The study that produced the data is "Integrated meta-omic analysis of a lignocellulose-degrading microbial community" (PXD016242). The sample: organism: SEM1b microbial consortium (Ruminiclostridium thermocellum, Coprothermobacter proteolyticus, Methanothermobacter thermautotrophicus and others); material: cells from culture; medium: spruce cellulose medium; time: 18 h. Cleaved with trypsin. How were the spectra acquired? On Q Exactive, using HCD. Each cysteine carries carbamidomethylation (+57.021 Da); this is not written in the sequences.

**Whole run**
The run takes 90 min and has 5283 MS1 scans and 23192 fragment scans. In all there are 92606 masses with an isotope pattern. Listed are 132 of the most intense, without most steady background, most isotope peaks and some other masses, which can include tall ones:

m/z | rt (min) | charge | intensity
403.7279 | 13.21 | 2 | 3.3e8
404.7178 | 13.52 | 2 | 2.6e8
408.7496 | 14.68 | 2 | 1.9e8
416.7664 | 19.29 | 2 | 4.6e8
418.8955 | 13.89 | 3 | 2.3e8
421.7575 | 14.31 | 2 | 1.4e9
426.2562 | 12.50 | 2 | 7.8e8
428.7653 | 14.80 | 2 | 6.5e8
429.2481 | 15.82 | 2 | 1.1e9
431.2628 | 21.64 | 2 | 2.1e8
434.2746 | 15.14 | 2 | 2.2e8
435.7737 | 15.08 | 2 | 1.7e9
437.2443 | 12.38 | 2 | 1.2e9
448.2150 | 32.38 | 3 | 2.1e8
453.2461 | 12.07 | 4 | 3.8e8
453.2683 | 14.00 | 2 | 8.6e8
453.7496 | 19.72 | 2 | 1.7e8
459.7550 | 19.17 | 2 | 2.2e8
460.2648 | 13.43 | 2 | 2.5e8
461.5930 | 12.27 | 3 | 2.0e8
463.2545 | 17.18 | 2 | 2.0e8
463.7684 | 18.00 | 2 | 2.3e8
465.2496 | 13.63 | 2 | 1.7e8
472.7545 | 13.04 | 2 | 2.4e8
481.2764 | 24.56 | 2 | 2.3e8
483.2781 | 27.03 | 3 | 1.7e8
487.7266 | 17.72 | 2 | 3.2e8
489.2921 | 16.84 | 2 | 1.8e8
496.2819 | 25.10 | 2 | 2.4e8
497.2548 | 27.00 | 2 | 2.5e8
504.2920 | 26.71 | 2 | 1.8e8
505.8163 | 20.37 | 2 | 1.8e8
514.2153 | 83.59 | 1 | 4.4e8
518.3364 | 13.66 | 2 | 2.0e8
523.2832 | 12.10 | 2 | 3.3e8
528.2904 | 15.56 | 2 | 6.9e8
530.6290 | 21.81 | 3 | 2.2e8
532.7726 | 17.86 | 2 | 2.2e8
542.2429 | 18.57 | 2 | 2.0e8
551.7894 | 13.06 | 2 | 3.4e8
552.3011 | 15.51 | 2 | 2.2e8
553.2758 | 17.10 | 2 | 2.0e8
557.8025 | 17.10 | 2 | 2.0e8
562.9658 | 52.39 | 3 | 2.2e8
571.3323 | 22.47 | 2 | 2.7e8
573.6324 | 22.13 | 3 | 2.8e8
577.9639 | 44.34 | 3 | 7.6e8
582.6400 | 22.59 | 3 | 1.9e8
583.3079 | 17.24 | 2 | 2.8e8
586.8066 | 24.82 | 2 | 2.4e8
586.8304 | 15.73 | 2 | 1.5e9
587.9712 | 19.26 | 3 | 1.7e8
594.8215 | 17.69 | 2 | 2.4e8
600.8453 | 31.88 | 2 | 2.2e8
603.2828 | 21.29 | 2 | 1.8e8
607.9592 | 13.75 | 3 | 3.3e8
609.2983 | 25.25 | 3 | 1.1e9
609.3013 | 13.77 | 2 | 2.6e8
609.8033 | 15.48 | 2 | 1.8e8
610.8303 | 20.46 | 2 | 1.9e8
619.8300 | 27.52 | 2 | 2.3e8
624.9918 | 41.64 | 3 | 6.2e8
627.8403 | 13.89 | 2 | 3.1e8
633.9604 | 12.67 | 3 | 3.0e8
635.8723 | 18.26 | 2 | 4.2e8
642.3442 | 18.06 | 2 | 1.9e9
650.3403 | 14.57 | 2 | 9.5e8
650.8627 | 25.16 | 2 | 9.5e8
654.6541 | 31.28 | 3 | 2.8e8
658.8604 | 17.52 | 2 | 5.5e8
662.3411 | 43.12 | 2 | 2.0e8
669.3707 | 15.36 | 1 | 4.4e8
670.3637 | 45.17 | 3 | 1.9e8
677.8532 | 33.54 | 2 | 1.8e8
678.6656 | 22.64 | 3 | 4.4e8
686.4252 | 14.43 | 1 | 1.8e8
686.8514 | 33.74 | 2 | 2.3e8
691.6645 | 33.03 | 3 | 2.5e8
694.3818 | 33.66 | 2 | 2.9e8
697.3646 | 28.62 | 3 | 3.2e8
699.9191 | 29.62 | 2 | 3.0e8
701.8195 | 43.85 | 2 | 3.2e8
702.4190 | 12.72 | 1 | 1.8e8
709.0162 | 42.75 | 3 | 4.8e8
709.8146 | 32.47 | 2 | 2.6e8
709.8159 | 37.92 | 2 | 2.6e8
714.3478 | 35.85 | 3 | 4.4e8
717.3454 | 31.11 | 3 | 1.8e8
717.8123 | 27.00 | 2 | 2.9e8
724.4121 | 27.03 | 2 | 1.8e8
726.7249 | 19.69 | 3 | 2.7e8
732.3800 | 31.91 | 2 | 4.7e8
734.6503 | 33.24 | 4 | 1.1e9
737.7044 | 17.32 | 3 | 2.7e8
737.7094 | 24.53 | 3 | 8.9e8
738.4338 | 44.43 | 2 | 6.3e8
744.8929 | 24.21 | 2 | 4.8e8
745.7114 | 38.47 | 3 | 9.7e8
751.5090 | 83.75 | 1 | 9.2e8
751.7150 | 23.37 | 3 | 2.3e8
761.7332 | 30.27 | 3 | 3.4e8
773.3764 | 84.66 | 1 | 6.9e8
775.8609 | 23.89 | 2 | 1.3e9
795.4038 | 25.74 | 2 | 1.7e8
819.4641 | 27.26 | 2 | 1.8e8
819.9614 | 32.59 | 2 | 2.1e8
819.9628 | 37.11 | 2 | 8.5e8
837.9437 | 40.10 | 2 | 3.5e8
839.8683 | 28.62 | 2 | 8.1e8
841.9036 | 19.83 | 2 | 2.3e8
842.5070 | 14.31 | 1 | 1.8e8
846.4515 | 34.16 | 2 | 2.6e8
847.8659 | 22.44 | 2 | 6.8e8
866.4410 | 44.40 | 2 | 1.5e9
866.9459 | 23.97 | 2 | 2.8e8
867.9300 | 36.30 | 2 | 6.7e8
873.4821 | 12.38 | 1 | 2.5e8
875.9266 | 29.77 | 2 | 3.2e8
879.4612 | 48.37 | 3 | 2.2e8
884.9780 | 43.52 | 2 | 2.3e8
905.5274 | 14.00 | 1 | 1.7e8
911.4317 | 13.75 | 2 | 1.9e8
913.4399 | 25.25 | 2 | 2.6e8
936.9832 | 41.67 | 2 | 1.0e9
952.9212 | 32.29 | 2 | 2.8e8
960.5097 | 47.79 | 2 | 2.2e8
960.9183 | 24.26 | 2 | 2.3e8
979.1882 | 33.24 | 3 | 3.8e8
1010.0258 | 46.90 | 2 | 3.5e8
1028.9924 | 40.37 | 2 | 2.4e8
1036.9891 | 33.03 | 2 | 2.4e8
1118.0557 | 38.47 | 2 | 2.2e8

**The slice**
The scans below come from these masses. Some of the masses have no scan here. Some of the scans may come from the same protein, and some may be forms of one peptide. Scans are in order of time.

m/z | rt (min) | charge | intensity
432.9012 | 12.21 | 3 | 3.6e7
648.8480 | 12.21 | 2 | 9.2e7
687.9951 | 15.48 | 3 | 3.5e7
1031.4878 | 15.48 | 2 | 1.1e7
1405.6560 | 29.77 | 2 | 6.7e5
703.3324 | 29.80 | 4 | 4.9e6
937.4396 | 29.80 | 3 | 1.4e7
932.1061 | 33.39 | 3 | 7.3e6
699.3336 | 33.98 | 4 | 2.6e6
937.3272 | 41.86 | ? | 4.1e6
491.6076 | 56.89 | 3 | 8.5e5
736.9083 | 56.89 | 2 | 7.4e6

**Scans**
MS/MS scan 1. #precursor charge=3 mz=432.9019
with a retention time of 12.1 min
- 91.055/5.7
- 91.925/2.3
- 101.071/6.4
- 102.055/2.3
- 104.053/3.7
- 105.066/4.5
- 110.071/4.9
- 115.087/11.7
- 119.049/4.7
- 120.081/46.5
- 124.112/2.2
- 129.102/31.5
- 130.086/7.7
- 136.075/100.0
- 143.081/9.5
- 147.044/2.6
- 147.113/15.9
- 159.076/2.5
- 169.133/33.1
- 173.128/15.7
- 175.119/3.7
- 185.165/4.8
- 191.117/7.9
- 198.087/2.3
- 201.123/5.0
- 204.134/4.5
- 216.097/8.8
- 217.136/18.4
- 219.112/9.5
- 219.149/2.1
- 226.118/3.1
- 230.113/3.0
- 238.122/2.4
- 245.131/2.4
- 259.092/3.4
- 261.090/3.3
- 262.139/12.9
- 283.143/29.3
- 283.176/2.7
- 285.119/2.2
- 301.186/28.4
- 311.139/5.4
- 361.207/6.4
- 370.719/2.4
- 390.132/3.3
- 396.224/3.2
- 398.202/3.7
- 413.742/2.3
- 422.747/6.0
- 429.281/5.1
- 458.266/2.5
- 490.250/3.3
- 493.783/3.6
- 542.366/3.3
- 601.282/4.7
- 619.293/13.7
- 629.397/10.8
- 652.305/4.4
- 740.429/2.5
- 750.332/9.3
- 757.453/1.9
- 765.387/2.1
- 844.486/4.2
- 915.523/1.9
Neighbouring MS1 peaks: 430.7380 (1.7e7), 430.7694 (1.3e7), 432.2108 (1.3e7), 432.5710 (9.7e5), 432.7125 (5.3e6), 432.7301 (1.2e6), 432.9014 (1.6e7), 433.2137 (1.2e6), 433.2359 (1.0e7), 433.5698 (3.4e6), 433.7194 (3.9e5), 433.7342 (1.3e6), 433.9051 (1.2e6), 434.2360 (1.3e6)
What each peak is: 147.113 -> y1 +K, 204.134 -> y2 +G, 301.186 -> y3 +P, 429.281 -> y4 +K, 542.366 -> y5 +L, 629.397 -> y6 +S, 757.453 -> y7 +Q, 844.486 -> y8 +S, 422.747 -> y8^2, 915.523 -> y9 +A, 458.266 -> y9^2, 493.783 -> y10^2 +A, 311.139 -> b2 +YF, 129.102 -> y1-18, 130.086 -> y1-17, 283.176 -> y3-18, 740.429 -> y7-17, 370.719 -> y7-17^2, 413.742 -> y8-18^2, 490.250 -> b9-17^2, 283.143 -> a2, 115.087 -> internal AA-28, 143.081 -> internal AA, 159.076 -> internal AS, 173.128 -> internal SL-28, 191.117 -> internal FA-28, 198.087 -> internal SQ-18, 201.123 -> internal SL, 216.097 -> internal SQ, 219.112 -> internal FA, 230.113 -> internal AAS, 101.071 -> imm Q, 120.081 -> imm F, 136.075 -> imm Y
Candidate peptides: {"YFAASQSLKPGK": "99%"}
Source protein: Extracellular solute-binding protein family 1 (Cst_c26520, L7VS50, Thermoclostridium stercorarium)

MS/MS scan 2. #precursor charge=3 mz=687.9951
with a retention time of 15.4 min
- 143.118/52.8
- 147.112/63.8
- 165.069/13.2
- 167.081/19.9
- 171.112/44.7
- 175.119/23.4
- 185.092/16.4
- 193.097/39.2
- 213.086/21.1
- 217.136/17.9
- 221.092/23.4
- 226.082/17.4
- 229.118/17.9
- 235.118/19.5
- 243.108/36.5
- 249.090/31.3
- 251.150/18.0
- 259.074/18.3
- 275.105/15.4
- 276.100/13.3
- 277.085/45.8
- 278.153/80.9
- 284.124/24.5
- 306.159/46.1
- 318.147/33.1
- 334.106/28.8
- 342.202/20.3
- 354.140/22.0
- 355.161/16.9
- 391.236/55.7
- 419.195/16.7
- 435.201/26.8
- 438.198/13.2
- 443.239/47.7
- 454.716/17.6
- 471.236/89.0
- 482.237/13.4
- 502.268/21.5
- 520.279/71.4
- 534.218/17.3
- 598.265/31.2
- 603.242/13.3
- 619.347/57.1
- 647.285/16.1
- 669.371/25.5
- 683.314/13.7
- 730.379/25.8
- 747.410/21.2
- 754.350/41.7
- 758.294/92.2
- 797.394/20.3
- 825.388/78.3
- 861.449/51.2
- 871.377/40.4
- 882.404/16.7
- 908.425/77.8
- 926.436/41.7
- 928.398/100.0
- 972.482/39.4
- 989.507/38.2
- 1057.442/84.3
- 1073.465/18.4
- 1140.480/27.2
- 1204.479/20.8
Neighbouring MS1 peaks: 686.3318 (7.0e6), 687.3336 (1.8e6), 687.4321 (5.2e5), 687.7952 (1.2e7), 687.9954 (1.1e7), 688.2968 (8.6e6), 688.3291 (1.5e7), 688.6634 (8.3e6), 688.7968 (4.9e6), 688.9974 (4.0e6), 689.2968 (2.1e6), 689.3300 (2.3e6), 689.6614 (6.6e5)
What each peak is: 147.112 -> y1 +K, 278.153 -> y2 +M, 391.236 -> y3 +L, 520.279 -> y4 +E, 619.347 -> y5 +V, 747.410 -> y6 +Q, 861.449 -> y7 +N, 989.507 -> y8 +Q, 221.092 -> b2 +GY, 471.236 -> b4 +IH, 683.314 -> b6 +PD, 754.350 -> b7 +A, 825.388 -> b8 +A, 926.436 -> b9 +T, 1073.465 -> b10 +M[Oxidation], 502.268 -> y4-18, 730.379 -> y6-17, 972.482 -> y8-17, 908.425 -> b9-18, 454.716 -> b9-18^2, 193.097 -> a2, 443.239 -> a4, 797.394 -> a8, 185.092 -> internal PD-28, 213.086 -> internal PD, 229.118 -> internal VE, 235.118 -> internal HP, 243.108 -> internal QN, 249.090 -> internal TM[Oxidation], 251.150 -> internal IH, 276.100 -> internal M[Oxidation]Q, 284.124 -> internal PDA, 342.202 -> internal VEL, 355.161 -> internal PDAA, 603.242 -> internal PDAATM[Oxidation]
Candidate peptides: {"GYIHPDAATM[Oxidation]QNQVELMK": "99%"}
Source protein: Extracellular solute-binding protein family 1 (Cst_c26520, L7VS50, Thermoclostridium stercorarium)

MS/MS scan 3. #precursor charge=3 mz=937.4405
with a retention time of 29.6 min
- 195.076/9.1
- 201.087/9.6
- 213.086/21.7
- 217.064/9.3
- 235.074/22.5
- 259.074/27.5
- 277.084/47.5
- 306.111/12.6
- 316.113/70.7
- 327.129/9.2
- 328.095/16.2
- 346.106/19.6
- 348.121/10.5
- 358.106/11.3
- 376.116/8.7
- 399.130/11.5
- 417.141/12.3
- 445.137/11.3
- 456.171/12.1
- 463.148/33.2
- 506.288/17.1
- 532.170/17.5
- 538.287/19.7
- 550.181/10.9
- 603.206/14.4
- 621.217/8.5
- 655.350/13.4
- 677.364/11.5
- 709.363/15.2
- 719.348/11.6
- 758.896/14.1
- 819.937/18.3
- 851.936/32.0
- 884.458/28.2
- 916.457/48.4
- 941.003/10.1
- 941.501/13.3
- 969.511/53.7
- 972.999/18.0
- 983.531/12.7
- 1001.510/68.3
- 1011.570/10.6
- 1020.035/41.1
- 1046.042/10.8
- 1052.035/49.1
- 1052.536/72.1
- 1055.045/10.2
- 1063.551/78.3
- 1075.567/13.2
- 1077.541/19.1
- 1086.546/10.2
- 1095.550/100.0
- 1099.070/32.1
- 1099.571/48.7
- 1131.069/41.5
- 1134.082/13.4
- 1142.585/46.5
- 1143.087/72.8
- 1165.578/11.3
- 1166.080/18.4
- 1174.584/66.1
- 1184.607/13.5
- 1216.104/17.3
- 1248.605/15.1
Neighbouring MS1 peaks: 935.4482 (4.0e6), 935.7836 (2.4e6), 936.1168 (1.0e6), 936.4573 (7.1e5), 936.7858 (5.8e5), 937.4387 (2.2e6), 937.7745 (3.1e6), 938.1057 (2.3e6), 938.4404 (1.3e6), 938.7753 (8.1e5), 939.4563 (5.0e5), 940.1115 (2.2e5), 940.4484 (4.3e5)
What each peak is: 719.348 -> y6, 1075.567 -> y9 +VTR, 538.287 -> y9^2, 709.363 -> y12^2 +QVD, 758.896 -> y13^2 +V, 851.936 -> y14^2 +W, 916.457 -> y15^2 +E, 972.999 -> y16^2 +I, 1001.510 -> y17^2 +G, 1052.035 -> y18^2 +T, 316.113 -> b3 +DAE, 655.350 -> y6-64, 1011.570 -> y9-64, 506.288 -> y9-64^2, 677.364 -> y12-64^2, 819.937 -> y14-64^2, 884.458 -> y15-64^2, 941.003 -> y16-64^2, 969.511 -> y17-64^2, 1020.035 -> y18-64^2, 348.121 -> internal EMS, 941.501 -> y16-64^2+i, 1052.536 -> y18^2+i
Candidate peptides: {"DAEMSATTGIEWVQVDVTRPVM[Oxidation]SNR with an M+2 precursor": "90%"}
Source protein: Extracellular solute-binding protein family 1 (Cst_c26520, L7VS50, Thermoclostridium stercorarium)

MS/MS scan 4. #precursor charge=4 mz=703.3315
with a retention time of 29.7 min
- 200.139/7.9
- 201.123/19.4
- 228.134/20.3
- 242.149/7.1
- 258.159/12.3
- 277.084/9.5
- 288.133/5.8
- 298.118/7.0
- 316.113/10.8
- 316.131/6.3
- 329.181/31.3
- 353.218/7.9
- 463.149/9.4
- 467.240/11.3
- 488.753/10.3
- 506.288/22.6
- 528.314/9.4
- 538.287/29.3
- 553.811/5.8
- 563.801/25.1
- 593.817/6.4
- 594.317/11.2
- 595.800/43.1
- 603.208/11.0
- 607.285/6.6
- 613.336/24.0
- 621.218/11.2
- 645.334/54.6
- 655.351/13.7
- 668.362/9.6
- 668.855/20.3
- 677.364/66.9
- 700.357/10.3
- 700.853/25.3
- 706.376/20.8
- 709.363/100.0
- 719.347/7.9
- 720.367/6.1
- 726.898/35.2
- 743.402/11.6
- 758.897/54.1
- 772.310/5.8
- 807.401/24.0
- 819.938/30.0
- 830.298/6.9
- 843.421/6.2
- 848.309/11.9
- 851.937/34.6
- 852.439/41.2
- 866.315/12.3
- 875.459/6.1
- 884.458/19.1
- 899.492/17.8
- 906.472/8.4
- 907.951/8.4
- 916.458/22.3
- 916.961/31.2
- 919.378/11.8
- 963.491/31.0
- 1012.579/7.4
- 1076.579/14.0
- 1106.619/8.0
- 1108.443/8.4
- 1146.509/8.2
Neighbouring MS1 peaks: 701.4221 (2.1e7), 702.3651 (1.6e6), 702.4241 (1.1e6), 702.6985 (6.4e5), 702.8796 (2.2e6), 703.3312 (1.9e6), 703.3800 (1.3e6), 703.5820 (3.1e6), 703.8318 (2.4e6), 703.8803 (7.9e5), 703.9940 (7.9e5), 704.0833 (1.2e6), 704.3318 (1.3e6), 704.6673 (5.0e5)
What each peak is: 719.347 -> y6, 488.753 -> y8^2 +TR, 538.287 -> y9^2 +V, 595.800 -> y10^2 +D, 645.334 -> y11^2 +V, 709.363 -> y12^2 +Q, 758.897 -> y13^2 +V, 851.937 -> y14^2 +W, 916.458 -> y15^2 +E, 316.113 -> b3 +DAE, 655.351 -> y6-64, 506.288 -> y9-64^2, 563.801 -> y10-64^2, 613.336 -> y11-64^2, 677.364 -> y12-64^2, 700.357 -> y12-18^2, 700.853 -> y12-17^2, 726.898 -> y13-64^2, 819.938 -> y14-64^2, 843.421 -> y14-17^2, 884.458 -> y15-64^2, 907.951 -> y15-17^2, 852.439 -> y14^2+i, 916.961 -> y15^2+i
Candidate peptides: {"DAEMSATTGIEWVQVDVTRPVM[Oxidation]SNR with an M+2 precursor": "90%"}
Source protein: Extracellular solute-binding protein family 1 (Cst_c26520, L7VS50, Thermoclostridium stercorarium)

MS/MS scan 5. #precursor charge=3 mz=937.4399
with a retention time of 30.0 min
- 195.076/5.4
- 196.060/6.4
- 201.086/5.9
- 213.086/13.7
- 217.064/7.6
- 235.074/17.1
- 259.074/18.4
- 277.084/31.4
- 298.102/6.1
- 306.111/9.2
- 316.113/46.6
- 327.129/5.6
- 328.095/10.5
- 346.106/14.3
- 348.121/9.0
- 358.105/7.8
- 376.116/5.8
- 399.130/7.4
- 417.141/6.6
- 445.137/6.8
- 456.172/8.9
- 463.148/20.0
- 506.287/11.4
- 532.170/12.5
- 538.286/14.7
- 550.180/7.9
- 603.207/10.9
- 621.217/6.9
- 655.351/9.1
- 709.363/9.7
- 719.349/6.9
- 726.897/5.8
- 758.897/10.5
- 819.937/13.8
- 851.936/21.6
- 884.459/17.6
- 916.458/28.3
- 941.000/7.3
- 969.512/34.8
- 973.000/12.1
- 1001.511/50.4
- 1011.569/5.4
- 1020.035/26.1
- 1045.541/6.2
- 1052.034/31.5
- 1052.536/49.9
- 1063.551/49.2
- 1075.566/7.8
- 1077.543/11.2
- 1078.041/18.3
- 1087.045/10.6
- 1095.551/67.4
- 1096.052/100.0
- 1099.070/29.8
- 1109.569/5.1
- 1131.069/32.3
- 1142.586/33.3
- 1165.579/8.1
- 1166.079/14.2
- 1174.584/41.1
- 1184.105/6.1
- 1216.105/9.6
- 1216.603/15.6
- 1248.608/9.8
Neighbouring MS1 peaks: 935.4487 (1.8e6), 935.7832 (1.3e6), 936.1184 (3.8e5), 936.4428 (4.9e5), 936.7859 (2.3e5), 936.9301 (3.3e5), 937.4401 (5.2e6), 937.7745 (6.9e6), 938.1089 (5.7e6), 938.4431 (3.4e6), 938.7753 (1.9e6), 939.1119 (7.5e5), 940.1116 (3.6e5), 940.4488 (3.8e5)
What each peak is: 719.349 -> y6, 1075.566 -> y9 +VTR, 538.286 -> y9^2, 709.363 -> y12^2 +QVD, 758.897 -> y13^2 +V, 851.936 -> y14^2 +W, 916.458 -> y15^2 +E, 973.000 -> y16^2 +I, 1001.511 -> y17^2 +G, 1052.034 -> y18^2 +T, 316.113 -> b3 +DAE, 655.351 -> y6-64, 1011.569 -> y9-64, 506.287 -> y9-64^2, 726.897 -> y13-64^2, 819.937 -> y14-64^2, 884.459 -> y15-64^2, 941.000 -> y16-64^2, 969.512 -> y17-64^2, 1020.035 -> y18-64^2, 298.102 -> b3-18, 348.121 -> internal EMS, 1052.536 -> y18^2+i
Candidate peptides: {"DAEMSATTGIEWVQVDVTRPVM[Oxidation]SNR with an M+2 precursor": "90%"}
Source protein: Extracellular solute-binding protein family 1 (Cst_c26520, L7VS50, Thermoclostridium stercorarium)

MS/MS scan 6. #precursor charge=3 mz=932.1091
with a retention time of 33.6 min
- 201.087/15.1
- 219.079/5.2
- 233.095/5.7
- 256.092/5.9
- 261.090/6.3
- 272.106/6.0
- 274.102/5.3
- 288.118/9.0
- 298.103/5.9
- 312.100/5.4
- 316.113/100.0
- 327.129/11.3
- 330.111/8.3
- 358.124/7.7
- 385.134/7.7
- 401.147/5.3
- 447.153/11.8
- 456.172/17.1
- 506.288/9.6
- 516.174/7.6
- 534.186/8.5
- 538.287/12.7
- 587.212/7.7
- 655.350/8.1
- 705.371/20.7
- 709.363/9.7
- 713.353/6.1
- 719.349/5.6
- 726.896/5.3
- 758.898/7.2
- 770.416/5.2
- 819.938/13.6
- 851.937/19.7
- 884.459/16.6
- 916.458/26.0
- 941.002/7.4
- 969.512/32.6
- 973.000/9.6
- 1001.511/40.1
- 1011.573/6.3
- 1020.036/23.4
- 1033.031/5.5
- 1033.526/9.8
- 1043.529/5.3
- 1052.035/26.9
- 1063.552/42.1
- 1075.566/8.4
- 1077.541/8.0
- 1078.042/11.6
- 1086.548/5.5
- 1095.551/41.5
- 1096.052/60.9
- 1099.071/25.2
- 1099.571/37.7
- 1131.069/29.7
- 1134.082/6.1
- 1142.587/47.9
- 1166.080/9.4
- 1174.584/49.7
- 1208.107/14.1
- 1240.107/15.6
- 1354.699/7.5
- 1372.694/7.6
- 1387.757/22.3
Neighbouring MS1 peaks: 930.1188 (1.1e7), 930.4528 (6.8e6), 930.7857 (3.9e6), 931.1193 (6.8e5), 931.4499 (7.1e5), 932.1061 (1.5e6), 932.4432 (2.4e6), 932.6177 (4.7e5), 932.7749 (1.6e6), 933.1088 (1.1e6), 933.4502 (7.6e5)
What each peak is: 316.113 -> b3 +DAE, 447.153 -> b4 +M, 534.186 -> b5 +S, 1043.529 -> y9-17, 1086.548 -> y19-17^2, 298.103 -> b3-18, 516.174 -> b5-18, 587.212 -> b6-18, 288.118 -> a3
Candidate peptides: {"DAEMSATTGIEWVQVDVTRPVMSN[Deamidated]R with an M+1 precursor": "50%", "DAEMSATTGIEWVQ[Deamidated]VDVTRPVMSNR with an M+1 precursor": "5%"}
Source protein: Extracellular solute-binding protein family 1 (Cst_c26520, L7VS50, Thermoclostridium stercorarium), if the peptide is right

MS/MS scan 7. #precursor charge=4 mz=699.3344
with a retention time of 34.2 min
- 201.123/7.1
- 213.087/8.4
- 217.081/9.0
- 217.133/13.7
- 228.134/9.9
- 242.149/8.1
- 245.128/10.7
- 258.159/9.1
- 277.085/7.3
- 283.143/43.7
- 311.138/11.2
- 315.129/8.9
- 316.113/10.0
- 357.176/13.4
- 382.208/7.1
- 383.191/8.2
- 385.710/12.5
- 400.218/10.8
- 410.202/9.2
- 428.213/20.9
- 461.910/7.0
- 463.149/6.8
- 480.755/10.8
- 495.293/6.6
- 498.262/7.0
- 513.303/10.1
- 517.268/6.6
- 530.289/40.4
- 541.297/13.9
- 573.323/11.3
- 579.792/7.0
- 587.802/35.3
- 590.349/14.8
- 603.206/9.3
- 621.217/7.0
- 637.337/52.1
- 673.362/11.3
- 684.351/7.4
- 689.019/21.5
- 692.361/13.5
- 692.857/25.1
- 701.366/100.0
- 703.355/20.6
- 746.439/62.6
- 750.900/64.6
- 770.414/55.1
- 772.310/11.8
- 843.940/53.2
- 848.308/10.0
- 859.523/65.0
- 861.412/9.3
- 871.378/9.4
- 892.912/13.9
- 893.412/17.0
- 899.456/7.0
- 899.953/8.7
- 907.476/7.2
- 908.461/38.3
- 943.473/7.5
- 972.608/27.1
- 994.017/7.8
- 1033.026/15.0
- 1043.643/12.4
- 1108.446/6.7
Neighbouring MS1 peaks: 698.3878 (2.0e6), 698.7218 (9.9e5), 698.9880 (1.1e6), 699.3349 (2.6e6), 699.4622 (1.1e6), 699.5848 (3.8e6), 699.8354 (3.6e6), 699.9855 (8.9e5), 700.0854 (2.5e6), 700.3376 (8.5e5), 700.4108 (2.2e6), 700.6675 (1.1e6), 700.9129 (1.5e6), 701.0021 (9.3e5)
What each peak is: 703.355 -> y6, 480.755 -> y8^2 +TR, 530.289 -> y9^2 +V, 587.802 -> y10^2 +D, 637.337 -> y11^2 +V, 701.366 -> y12^2 +Q, 750.900 -> y13^2 +V, 843.940 -> y14^2 +W, 908.461 -> y15^2 +E, 316.113 -> b3 +DAE, 943.473 -> y8-17, 692.361 -> y12-18^2, 692.857 -> y12-17^2, 899.456 -> y15-18^2, 899.953 -> y15-17^2, 201.123 -> internal VT, 228.134 -> internal VQ
Candidate peptides: {"DAEMSATTGIEWVQVDVTRPVMSNR with an M+2 precursor": "90%"}
Source protein: Extracellular solute-binding protein family 1 (Cst_c26520, L7VS50, Thermoclostridium stercorarium)

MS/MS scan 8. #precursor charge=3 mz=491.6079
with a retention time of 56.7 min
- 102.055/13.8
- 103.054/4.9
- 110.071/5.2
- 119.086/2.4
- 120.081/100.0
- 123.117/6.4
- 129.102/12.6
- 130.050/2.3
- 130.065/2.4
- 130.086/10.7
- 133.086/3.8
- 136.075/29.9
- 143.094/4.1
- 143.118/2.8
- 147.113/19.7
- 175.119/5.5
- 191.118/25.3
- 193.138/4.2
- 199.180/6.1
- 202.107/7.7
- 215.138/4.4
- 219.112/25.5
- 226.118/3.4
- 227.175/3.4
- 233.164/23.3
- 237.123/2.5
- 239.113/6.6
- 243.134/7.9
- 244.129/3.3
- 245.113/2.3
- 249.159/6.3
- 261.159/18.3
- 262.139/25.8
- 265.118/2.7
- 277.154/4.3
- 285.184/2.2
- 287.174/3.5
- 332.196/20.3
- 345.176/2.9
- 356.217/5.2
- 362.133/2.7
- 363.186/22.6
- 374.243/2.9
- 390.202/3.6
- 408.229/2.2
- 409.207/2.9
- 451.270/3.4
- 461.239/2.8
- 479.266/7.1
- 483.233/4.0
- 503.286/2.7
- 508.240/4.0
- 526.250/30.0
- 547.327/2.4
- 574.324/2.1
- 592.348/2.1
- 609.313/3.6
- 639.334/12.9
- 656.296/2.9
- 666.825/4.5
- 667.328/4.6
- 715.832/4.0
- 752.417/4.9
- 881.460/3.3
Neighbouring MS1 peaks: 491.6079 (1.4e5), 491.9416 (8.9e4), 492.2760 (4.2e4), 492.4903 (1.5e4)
What each peak is: 147.113 -> y1 +K, 262.139 -> y2 +D, 363.186 -> y3 +T, 526.250 -> y4 +Y, 639.334 -> y5 +L, 752.417 -> y6 +L, 881.460 -> y7 +E, 219.112 -> b2 +AF, 332.196 -> b3 +L, 479.266 -> b4 +F, 592.348 -> b5 +I, 129.102 -> y1-18, 130.086 -> y1-17, 244.129 -> y2-18, 245.113 -> y2-17, 345.176 -> y3-18, 508.240 -> y4-18, 191.118 -> a2, 451.270 -> a4, 199.180 -> internal LL-28, 215.138 -> internal IE-28, 227.175 -> internal LL, 233.164 -> internal FL-28, 237.123 -> internal YT-28, 243.134 -> internal IE, 249.159 -> internal LY-28, 261.159 -> internal FL, 265.118 -> internal YT, 277.154 -> internal LY, 356.217 -> internal IEL, 374.243 -> internal LFI, 390.202 -> internal FIE, 408.229 -> internal FLF, 503.286 -> internal LFIE, 102.055 -> imm E, 120.081 -> imm F, 136.075 -> imm Y
Candidate peptides: {"AFLFIELLYTDK": "99%"}
Source protein: Extracellular solute-binding protein family 1 (Cst_c26520, L7VS50, Thermoclostridium stercorarium)

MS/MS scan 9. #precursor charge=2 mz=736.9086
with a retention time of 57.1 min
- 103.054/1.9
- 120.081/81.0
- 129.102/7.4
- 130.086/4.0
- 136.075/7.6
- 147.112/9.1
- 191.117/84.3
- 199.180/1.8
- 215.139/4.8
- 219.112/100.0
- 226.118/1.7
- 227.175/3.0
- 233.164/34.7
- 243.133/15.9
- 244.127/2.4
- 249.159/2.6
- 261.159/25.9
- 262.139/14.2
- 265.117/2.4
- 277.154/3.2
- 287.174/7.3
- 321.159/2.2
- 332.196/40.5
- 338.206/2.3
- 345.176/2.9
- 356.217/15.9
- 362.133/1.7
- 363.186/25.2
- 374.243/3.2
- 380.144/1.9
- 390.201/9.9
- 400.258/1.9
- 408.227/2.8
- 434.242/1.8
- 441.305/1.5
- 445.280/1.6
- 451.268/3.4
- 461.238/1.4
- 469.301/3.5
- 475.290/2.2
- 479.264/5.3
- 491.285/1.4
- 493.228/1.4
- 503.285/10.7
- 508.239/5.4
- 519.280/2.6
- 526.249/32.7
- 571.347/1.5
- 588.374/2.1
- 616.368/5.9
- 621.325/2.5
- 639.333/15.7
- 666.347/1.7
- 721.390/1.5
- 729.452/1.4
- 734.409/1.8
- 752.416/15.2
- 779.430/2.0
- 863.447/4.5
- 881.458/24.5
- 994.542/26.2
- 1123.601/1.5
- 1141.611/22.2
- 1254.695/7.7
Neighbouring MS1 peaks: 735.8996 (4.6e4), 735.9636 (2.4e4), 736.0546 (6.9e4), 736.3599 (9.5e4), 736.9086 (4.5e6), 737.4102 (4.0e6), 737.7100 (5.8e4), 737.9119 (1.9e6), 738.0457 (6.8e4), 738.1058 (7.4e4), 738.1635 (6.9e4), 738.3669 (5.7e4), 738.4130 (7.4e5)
The same neutral mass as scan 8, in a different charge state and at about the same time. Shared peaks include that scan's b4, y1, y2, y3, y4, y5, y6 and y7.
What each peak is: 147.112 -> y1 +K, 262.139 -> y2 +D, 363.186 -> y3 +T, 526.249 -> y4 +Y, 639.333 -> y5 +L, 752.416 -> y6 +L, 881.458 -> y7 +E, 994.542 -> y8 +I, 1141.611 -> y9 +F, 1254.695 -> y10 +L, 219.112 -> b2 +AF, 332.196 -> b3 +L, 479.264 -> b4 +F, 721.390 -> b6 +IE, 129.102 -> y1-18, 130.086 -> y1-17, 244.127 -> y2-18, 345.176 -> y3-18, 508.239 -> y4-18, 621.325 -> y5-18, 734.409 -> y6-18, 863.447 -> y7-18, 1123.601 -> y9-18, 191.117 -> a2, 451.268 -> a4, 199.180 -> internal LL-28, 215.139 -> internal IE-28, 227.175 -> internal LL, 233.164 -> internal FL-28, 243.133 -> internal IE, 249.159 -> internal LY-28, 261.159 -> internal FL, 265.117 -> internal YT, 277.154 -> internal LY, 338.206 -> internal IEL-18, 356.217 -> internal IEL, 362.133 -> internal YTD-18, 374.243 -> internal LFI, 380.144 -> internal YTD, 390.201 -> internal FIE, 408.227 -> internal FLF, 469.301 -> internal IELL, 491.285 -> internal LLYT, 493.228 -> internal LYTD, 503.285 -> internal LFIE, 519.280 -> internal ELLY, 120.081 -> imm F, 136.075 -> imm Y
Candidate peptides: {"AFLFIELLYTDK": "99%"}
Source protein: Extracellular solute-binding protein family 1 (Cst_c26520, L7VS50, Thermoclostridium stercorarium)

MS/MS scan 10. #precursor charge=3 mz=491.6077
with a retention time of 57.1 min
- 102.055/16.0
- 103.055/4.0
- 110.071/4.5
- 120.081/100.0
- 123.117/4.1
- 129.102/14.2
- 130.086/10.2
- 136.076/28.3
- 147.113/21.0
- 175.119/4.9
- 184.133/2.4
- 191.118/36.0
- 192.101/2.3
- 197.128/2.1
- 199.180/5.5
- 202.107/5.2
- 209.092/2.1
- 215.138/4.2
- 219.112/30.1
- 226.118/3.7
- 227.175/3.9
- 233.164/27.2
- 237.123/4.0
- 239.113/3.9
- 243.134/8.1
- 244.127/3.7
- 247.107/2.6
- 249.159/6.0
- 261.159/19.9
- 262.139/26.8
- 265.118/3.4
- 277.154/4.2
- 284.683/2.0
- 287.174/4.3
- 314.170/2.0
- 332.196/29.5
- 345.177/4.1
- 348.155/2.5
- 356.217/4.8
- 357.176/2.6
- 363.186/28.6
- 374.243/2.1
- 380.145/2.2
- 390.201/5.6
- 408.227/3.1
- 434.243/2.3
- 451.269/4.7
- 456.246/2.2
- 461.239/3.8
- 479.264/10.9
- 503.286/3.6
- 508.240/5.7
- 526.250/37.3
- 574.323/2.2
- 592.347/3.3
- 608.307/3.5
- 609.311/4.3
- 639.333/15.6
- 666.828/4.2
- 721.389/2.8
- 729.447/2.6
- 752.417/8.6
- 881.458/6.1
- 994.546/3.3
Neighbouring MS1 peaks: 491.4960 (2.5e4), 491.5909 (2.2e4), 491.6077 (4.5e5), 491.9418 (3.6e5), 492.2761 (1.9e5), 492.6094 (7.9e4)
The same precursor as scan 8 and at about the same time. Shared peaks include that scan's b5, y1, y2, y3, y4, y5, y6 and y7.
What each peak is: 147.113 -> y1 +K, 262.139 -> y2 +D, 363.186 -> y3 +T, 526.250 -> y4 +Y, 639.333 -> y5 +L, 752.417 -> y6 +L, 881.458 -> y7 +E, 994.546 -> y8 +I, 219.112 -> b2 +AF, 332.196 -> b3 +L, 479.264 -> b4 +F, 592.347 -> b5 +I, 721.389 -> b6 +E, 129.102 -> y1-18, 130.086 -> y1-17, 244.127 -> y2-18, 345.177 -> y3-18, 508.240 -> y4-18, 191.118 -> a2, 451.269 -> a4, 199.180 -> internal LL-28, 215.138 -> internal IE-28, 227.175 -> internal LL, 233.164 -> internal FL-28, 237.123 -> internal YT-28, 243.134 -> internal IE, 247.107 -> internal YT-18, 249.159 -> internal LY-28, 261.159 -> internal FL, 265.118 -> internal YT, 277.154 -> internal LY, 356.217 -> internal IEL, 374.243 -> internal LFI, 380.145 -> internal YTD, 390.201 -> internal FIE, 408.227 -> internal FLF, 503.286 -> internal LFIE, 102.055 -> imm E, 120.081 -> imm F, 136.076 -> imm Y
Candidate peptides: {"AFLFIELLYTDK": "99%"}
Source protein: Extracellular solute-binding protein family 1 (Cst_c26520, L7VS50, Thermoclostridium stercorarium)

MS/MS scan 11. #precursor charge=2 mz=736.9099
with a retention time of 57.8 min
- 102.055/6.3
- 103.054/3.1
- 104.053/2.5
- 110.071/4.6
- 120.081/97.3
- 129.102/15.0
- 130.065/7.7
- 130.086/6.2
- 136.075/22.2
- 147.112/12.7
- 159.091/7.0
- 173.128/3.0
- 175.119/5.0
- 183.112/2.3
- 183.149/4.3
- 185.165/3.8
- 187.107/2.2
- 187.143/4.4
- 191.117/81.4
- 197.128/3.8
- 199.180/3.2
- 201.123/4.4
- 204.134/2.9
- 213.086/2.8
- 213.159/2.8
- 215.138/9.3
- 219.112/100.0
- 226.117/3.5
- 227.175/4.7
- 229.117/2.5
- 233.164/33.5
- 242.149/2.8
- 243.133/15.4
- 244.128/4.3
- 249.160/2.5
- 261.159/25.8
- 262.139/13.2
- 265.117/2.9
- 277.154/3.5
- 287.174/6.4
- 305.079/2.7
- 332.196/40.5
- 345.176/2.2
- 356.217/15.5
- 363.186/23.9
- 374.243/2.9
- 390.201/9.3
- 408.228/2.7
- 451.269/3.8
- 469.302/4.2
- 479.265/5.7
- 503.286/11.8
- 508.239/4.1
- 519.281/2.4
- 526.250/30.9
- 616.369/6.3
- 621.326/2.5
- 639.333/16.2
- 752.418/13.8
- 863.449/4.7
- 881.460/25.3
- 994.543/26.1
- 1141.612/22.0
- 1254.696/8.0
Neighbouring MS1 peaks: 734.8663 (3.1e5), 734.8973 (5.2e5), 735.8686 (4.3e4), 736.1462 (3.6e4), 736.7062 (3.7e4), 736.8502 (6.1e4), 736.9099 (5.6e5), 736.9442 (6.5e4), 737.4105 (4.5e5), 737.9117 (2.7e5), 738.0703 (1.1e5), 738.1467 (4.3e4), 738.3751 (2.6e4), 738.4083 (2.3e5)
The same precursor as scan 9. Recurring here: that scan's y3, y4, y5, y6, y7, y8, y9 and y10.
What each peak is: 147.112 -> y1 +K, 262.139 -> y2 +D, 363.186 -> y3 +T, 526.250 -> y4 +Y, 639.333 -> y5 +L, 752.418 -> y6 +L, 881.460 -> y7 +E, 994.543 -> y8 +I, 1141.612 -> y9 +F, 1254.696 -> y10 +L, 219.112 -> b2 +AF, 332.196 -> b3 +L, 479.265 -> b4 +F, 129.102 -> y1-18, 130.086 -> y1-17, 244.128 -> y2-18, 345.176 -> y3-18, 508.239 -> y4-18, 621.326 -> y5-18, 863.449 -> y7-18, 191.117 -> a2, 451.269 -> a4, 199.180 -> internal LL-28, 215.138 -> internal IE-28, 227.175 -> internal LL, 233.164 -> internal FL-28, 243.133 -> internal IE, 249.160 -> internal LY-28, 261.159 -> internal FL, 265.117 -> internal YT, 277.154 -> internal LY, 356.217 -> internal IEL, 374.243 -> internal LFI, 390.201 -> internal FIE, 408.228 -> internal FLF, 469.302 -> internal IELL, 503.286 -> internal LFIE, 519.281 -> internal ELLY, 102.055 -> imm E, 120.081 -> imm F, 136.075 -> imm Y
Candidate peptides: {"AFLFIELLYTDK": "90%"}
Source protein: Extracellular solute-binding protein family 1 (Cst_c26520, L7VS50, Thermoclostridium stercorarium)

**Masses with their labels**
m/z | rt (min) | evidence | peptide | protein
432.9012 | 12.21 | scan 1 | YFAASQSLKPGK | Extracellular solute-binding protein family 1 (L7VS50)
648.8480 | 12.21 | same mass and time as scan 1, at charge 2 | YFAASQSLKPGK | Extracellular solute-binding protein family 1 (L7VS50)
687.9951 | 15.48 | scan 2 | GYIHPDAATM[Oxidation]QNQVELMK | Extracellular solute-binding protein family 1 (L7VS50)
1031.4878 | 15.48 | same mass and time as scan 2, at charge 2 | GYIHPDAATM[Oxidation]QNQVELMK | Extracellular solute-binding protein family 1 (L7VS50)
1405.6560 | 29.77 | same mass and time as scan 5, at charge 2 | DAEMSATTGIEWVQVDVTRPVM[Oxidation]SNR with an M+2 precursor | Extracellular solute-binding protein family 1 (L7VS50)
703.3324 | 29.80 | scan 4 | DAEMSATTGIEWVQVDVTRPVM[Oxidation]SNR with an M+2 precursor | Extracellular solute-binding protein family 1 (L7VS50)
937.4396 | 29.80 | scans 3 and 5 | DAEMSATTGIEWVQVDVTRPVM[Oxidation]SNR with an M+2 precursor | Extracellular solute-binding protein family 1 (L7VS50)
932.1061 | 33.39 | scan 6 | DAEMSATTGIEWVQVDVTRPVMSN[Deamidated]R with an M+1 precursor (uncertain) | Extracellular solute-binding protein family 1 (L7VS50), if the peptide is right
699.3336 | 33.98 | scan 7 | DAEMSATTGIEWVQVDVTRPVMSNR with an M+2 precursor | Extracellular solute-binding protein family 1 (L7VS50)
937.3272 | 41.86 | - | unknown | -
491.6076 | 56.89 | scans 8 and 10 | AFLFIELLYTDK | Extracellular solute-binding protein family 1 (L7VS50)
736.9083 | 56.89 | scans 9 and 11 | AFLFIELLYTDK | Extracellular solute-binding protein family 1 (L7VS50)

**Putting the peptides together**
- Scans 1, 2, 3, 4, 5, 7, 8, 9, 10 and 11: 4 peptides of Extracellular solute-binding protein family 1 (Cst_c26520, L7VS50, Thermoclostridium stercorarium). These scans cover residues 277-294, 298-334 and 353-364 of its 508 residues. Scan 6 may belong here too.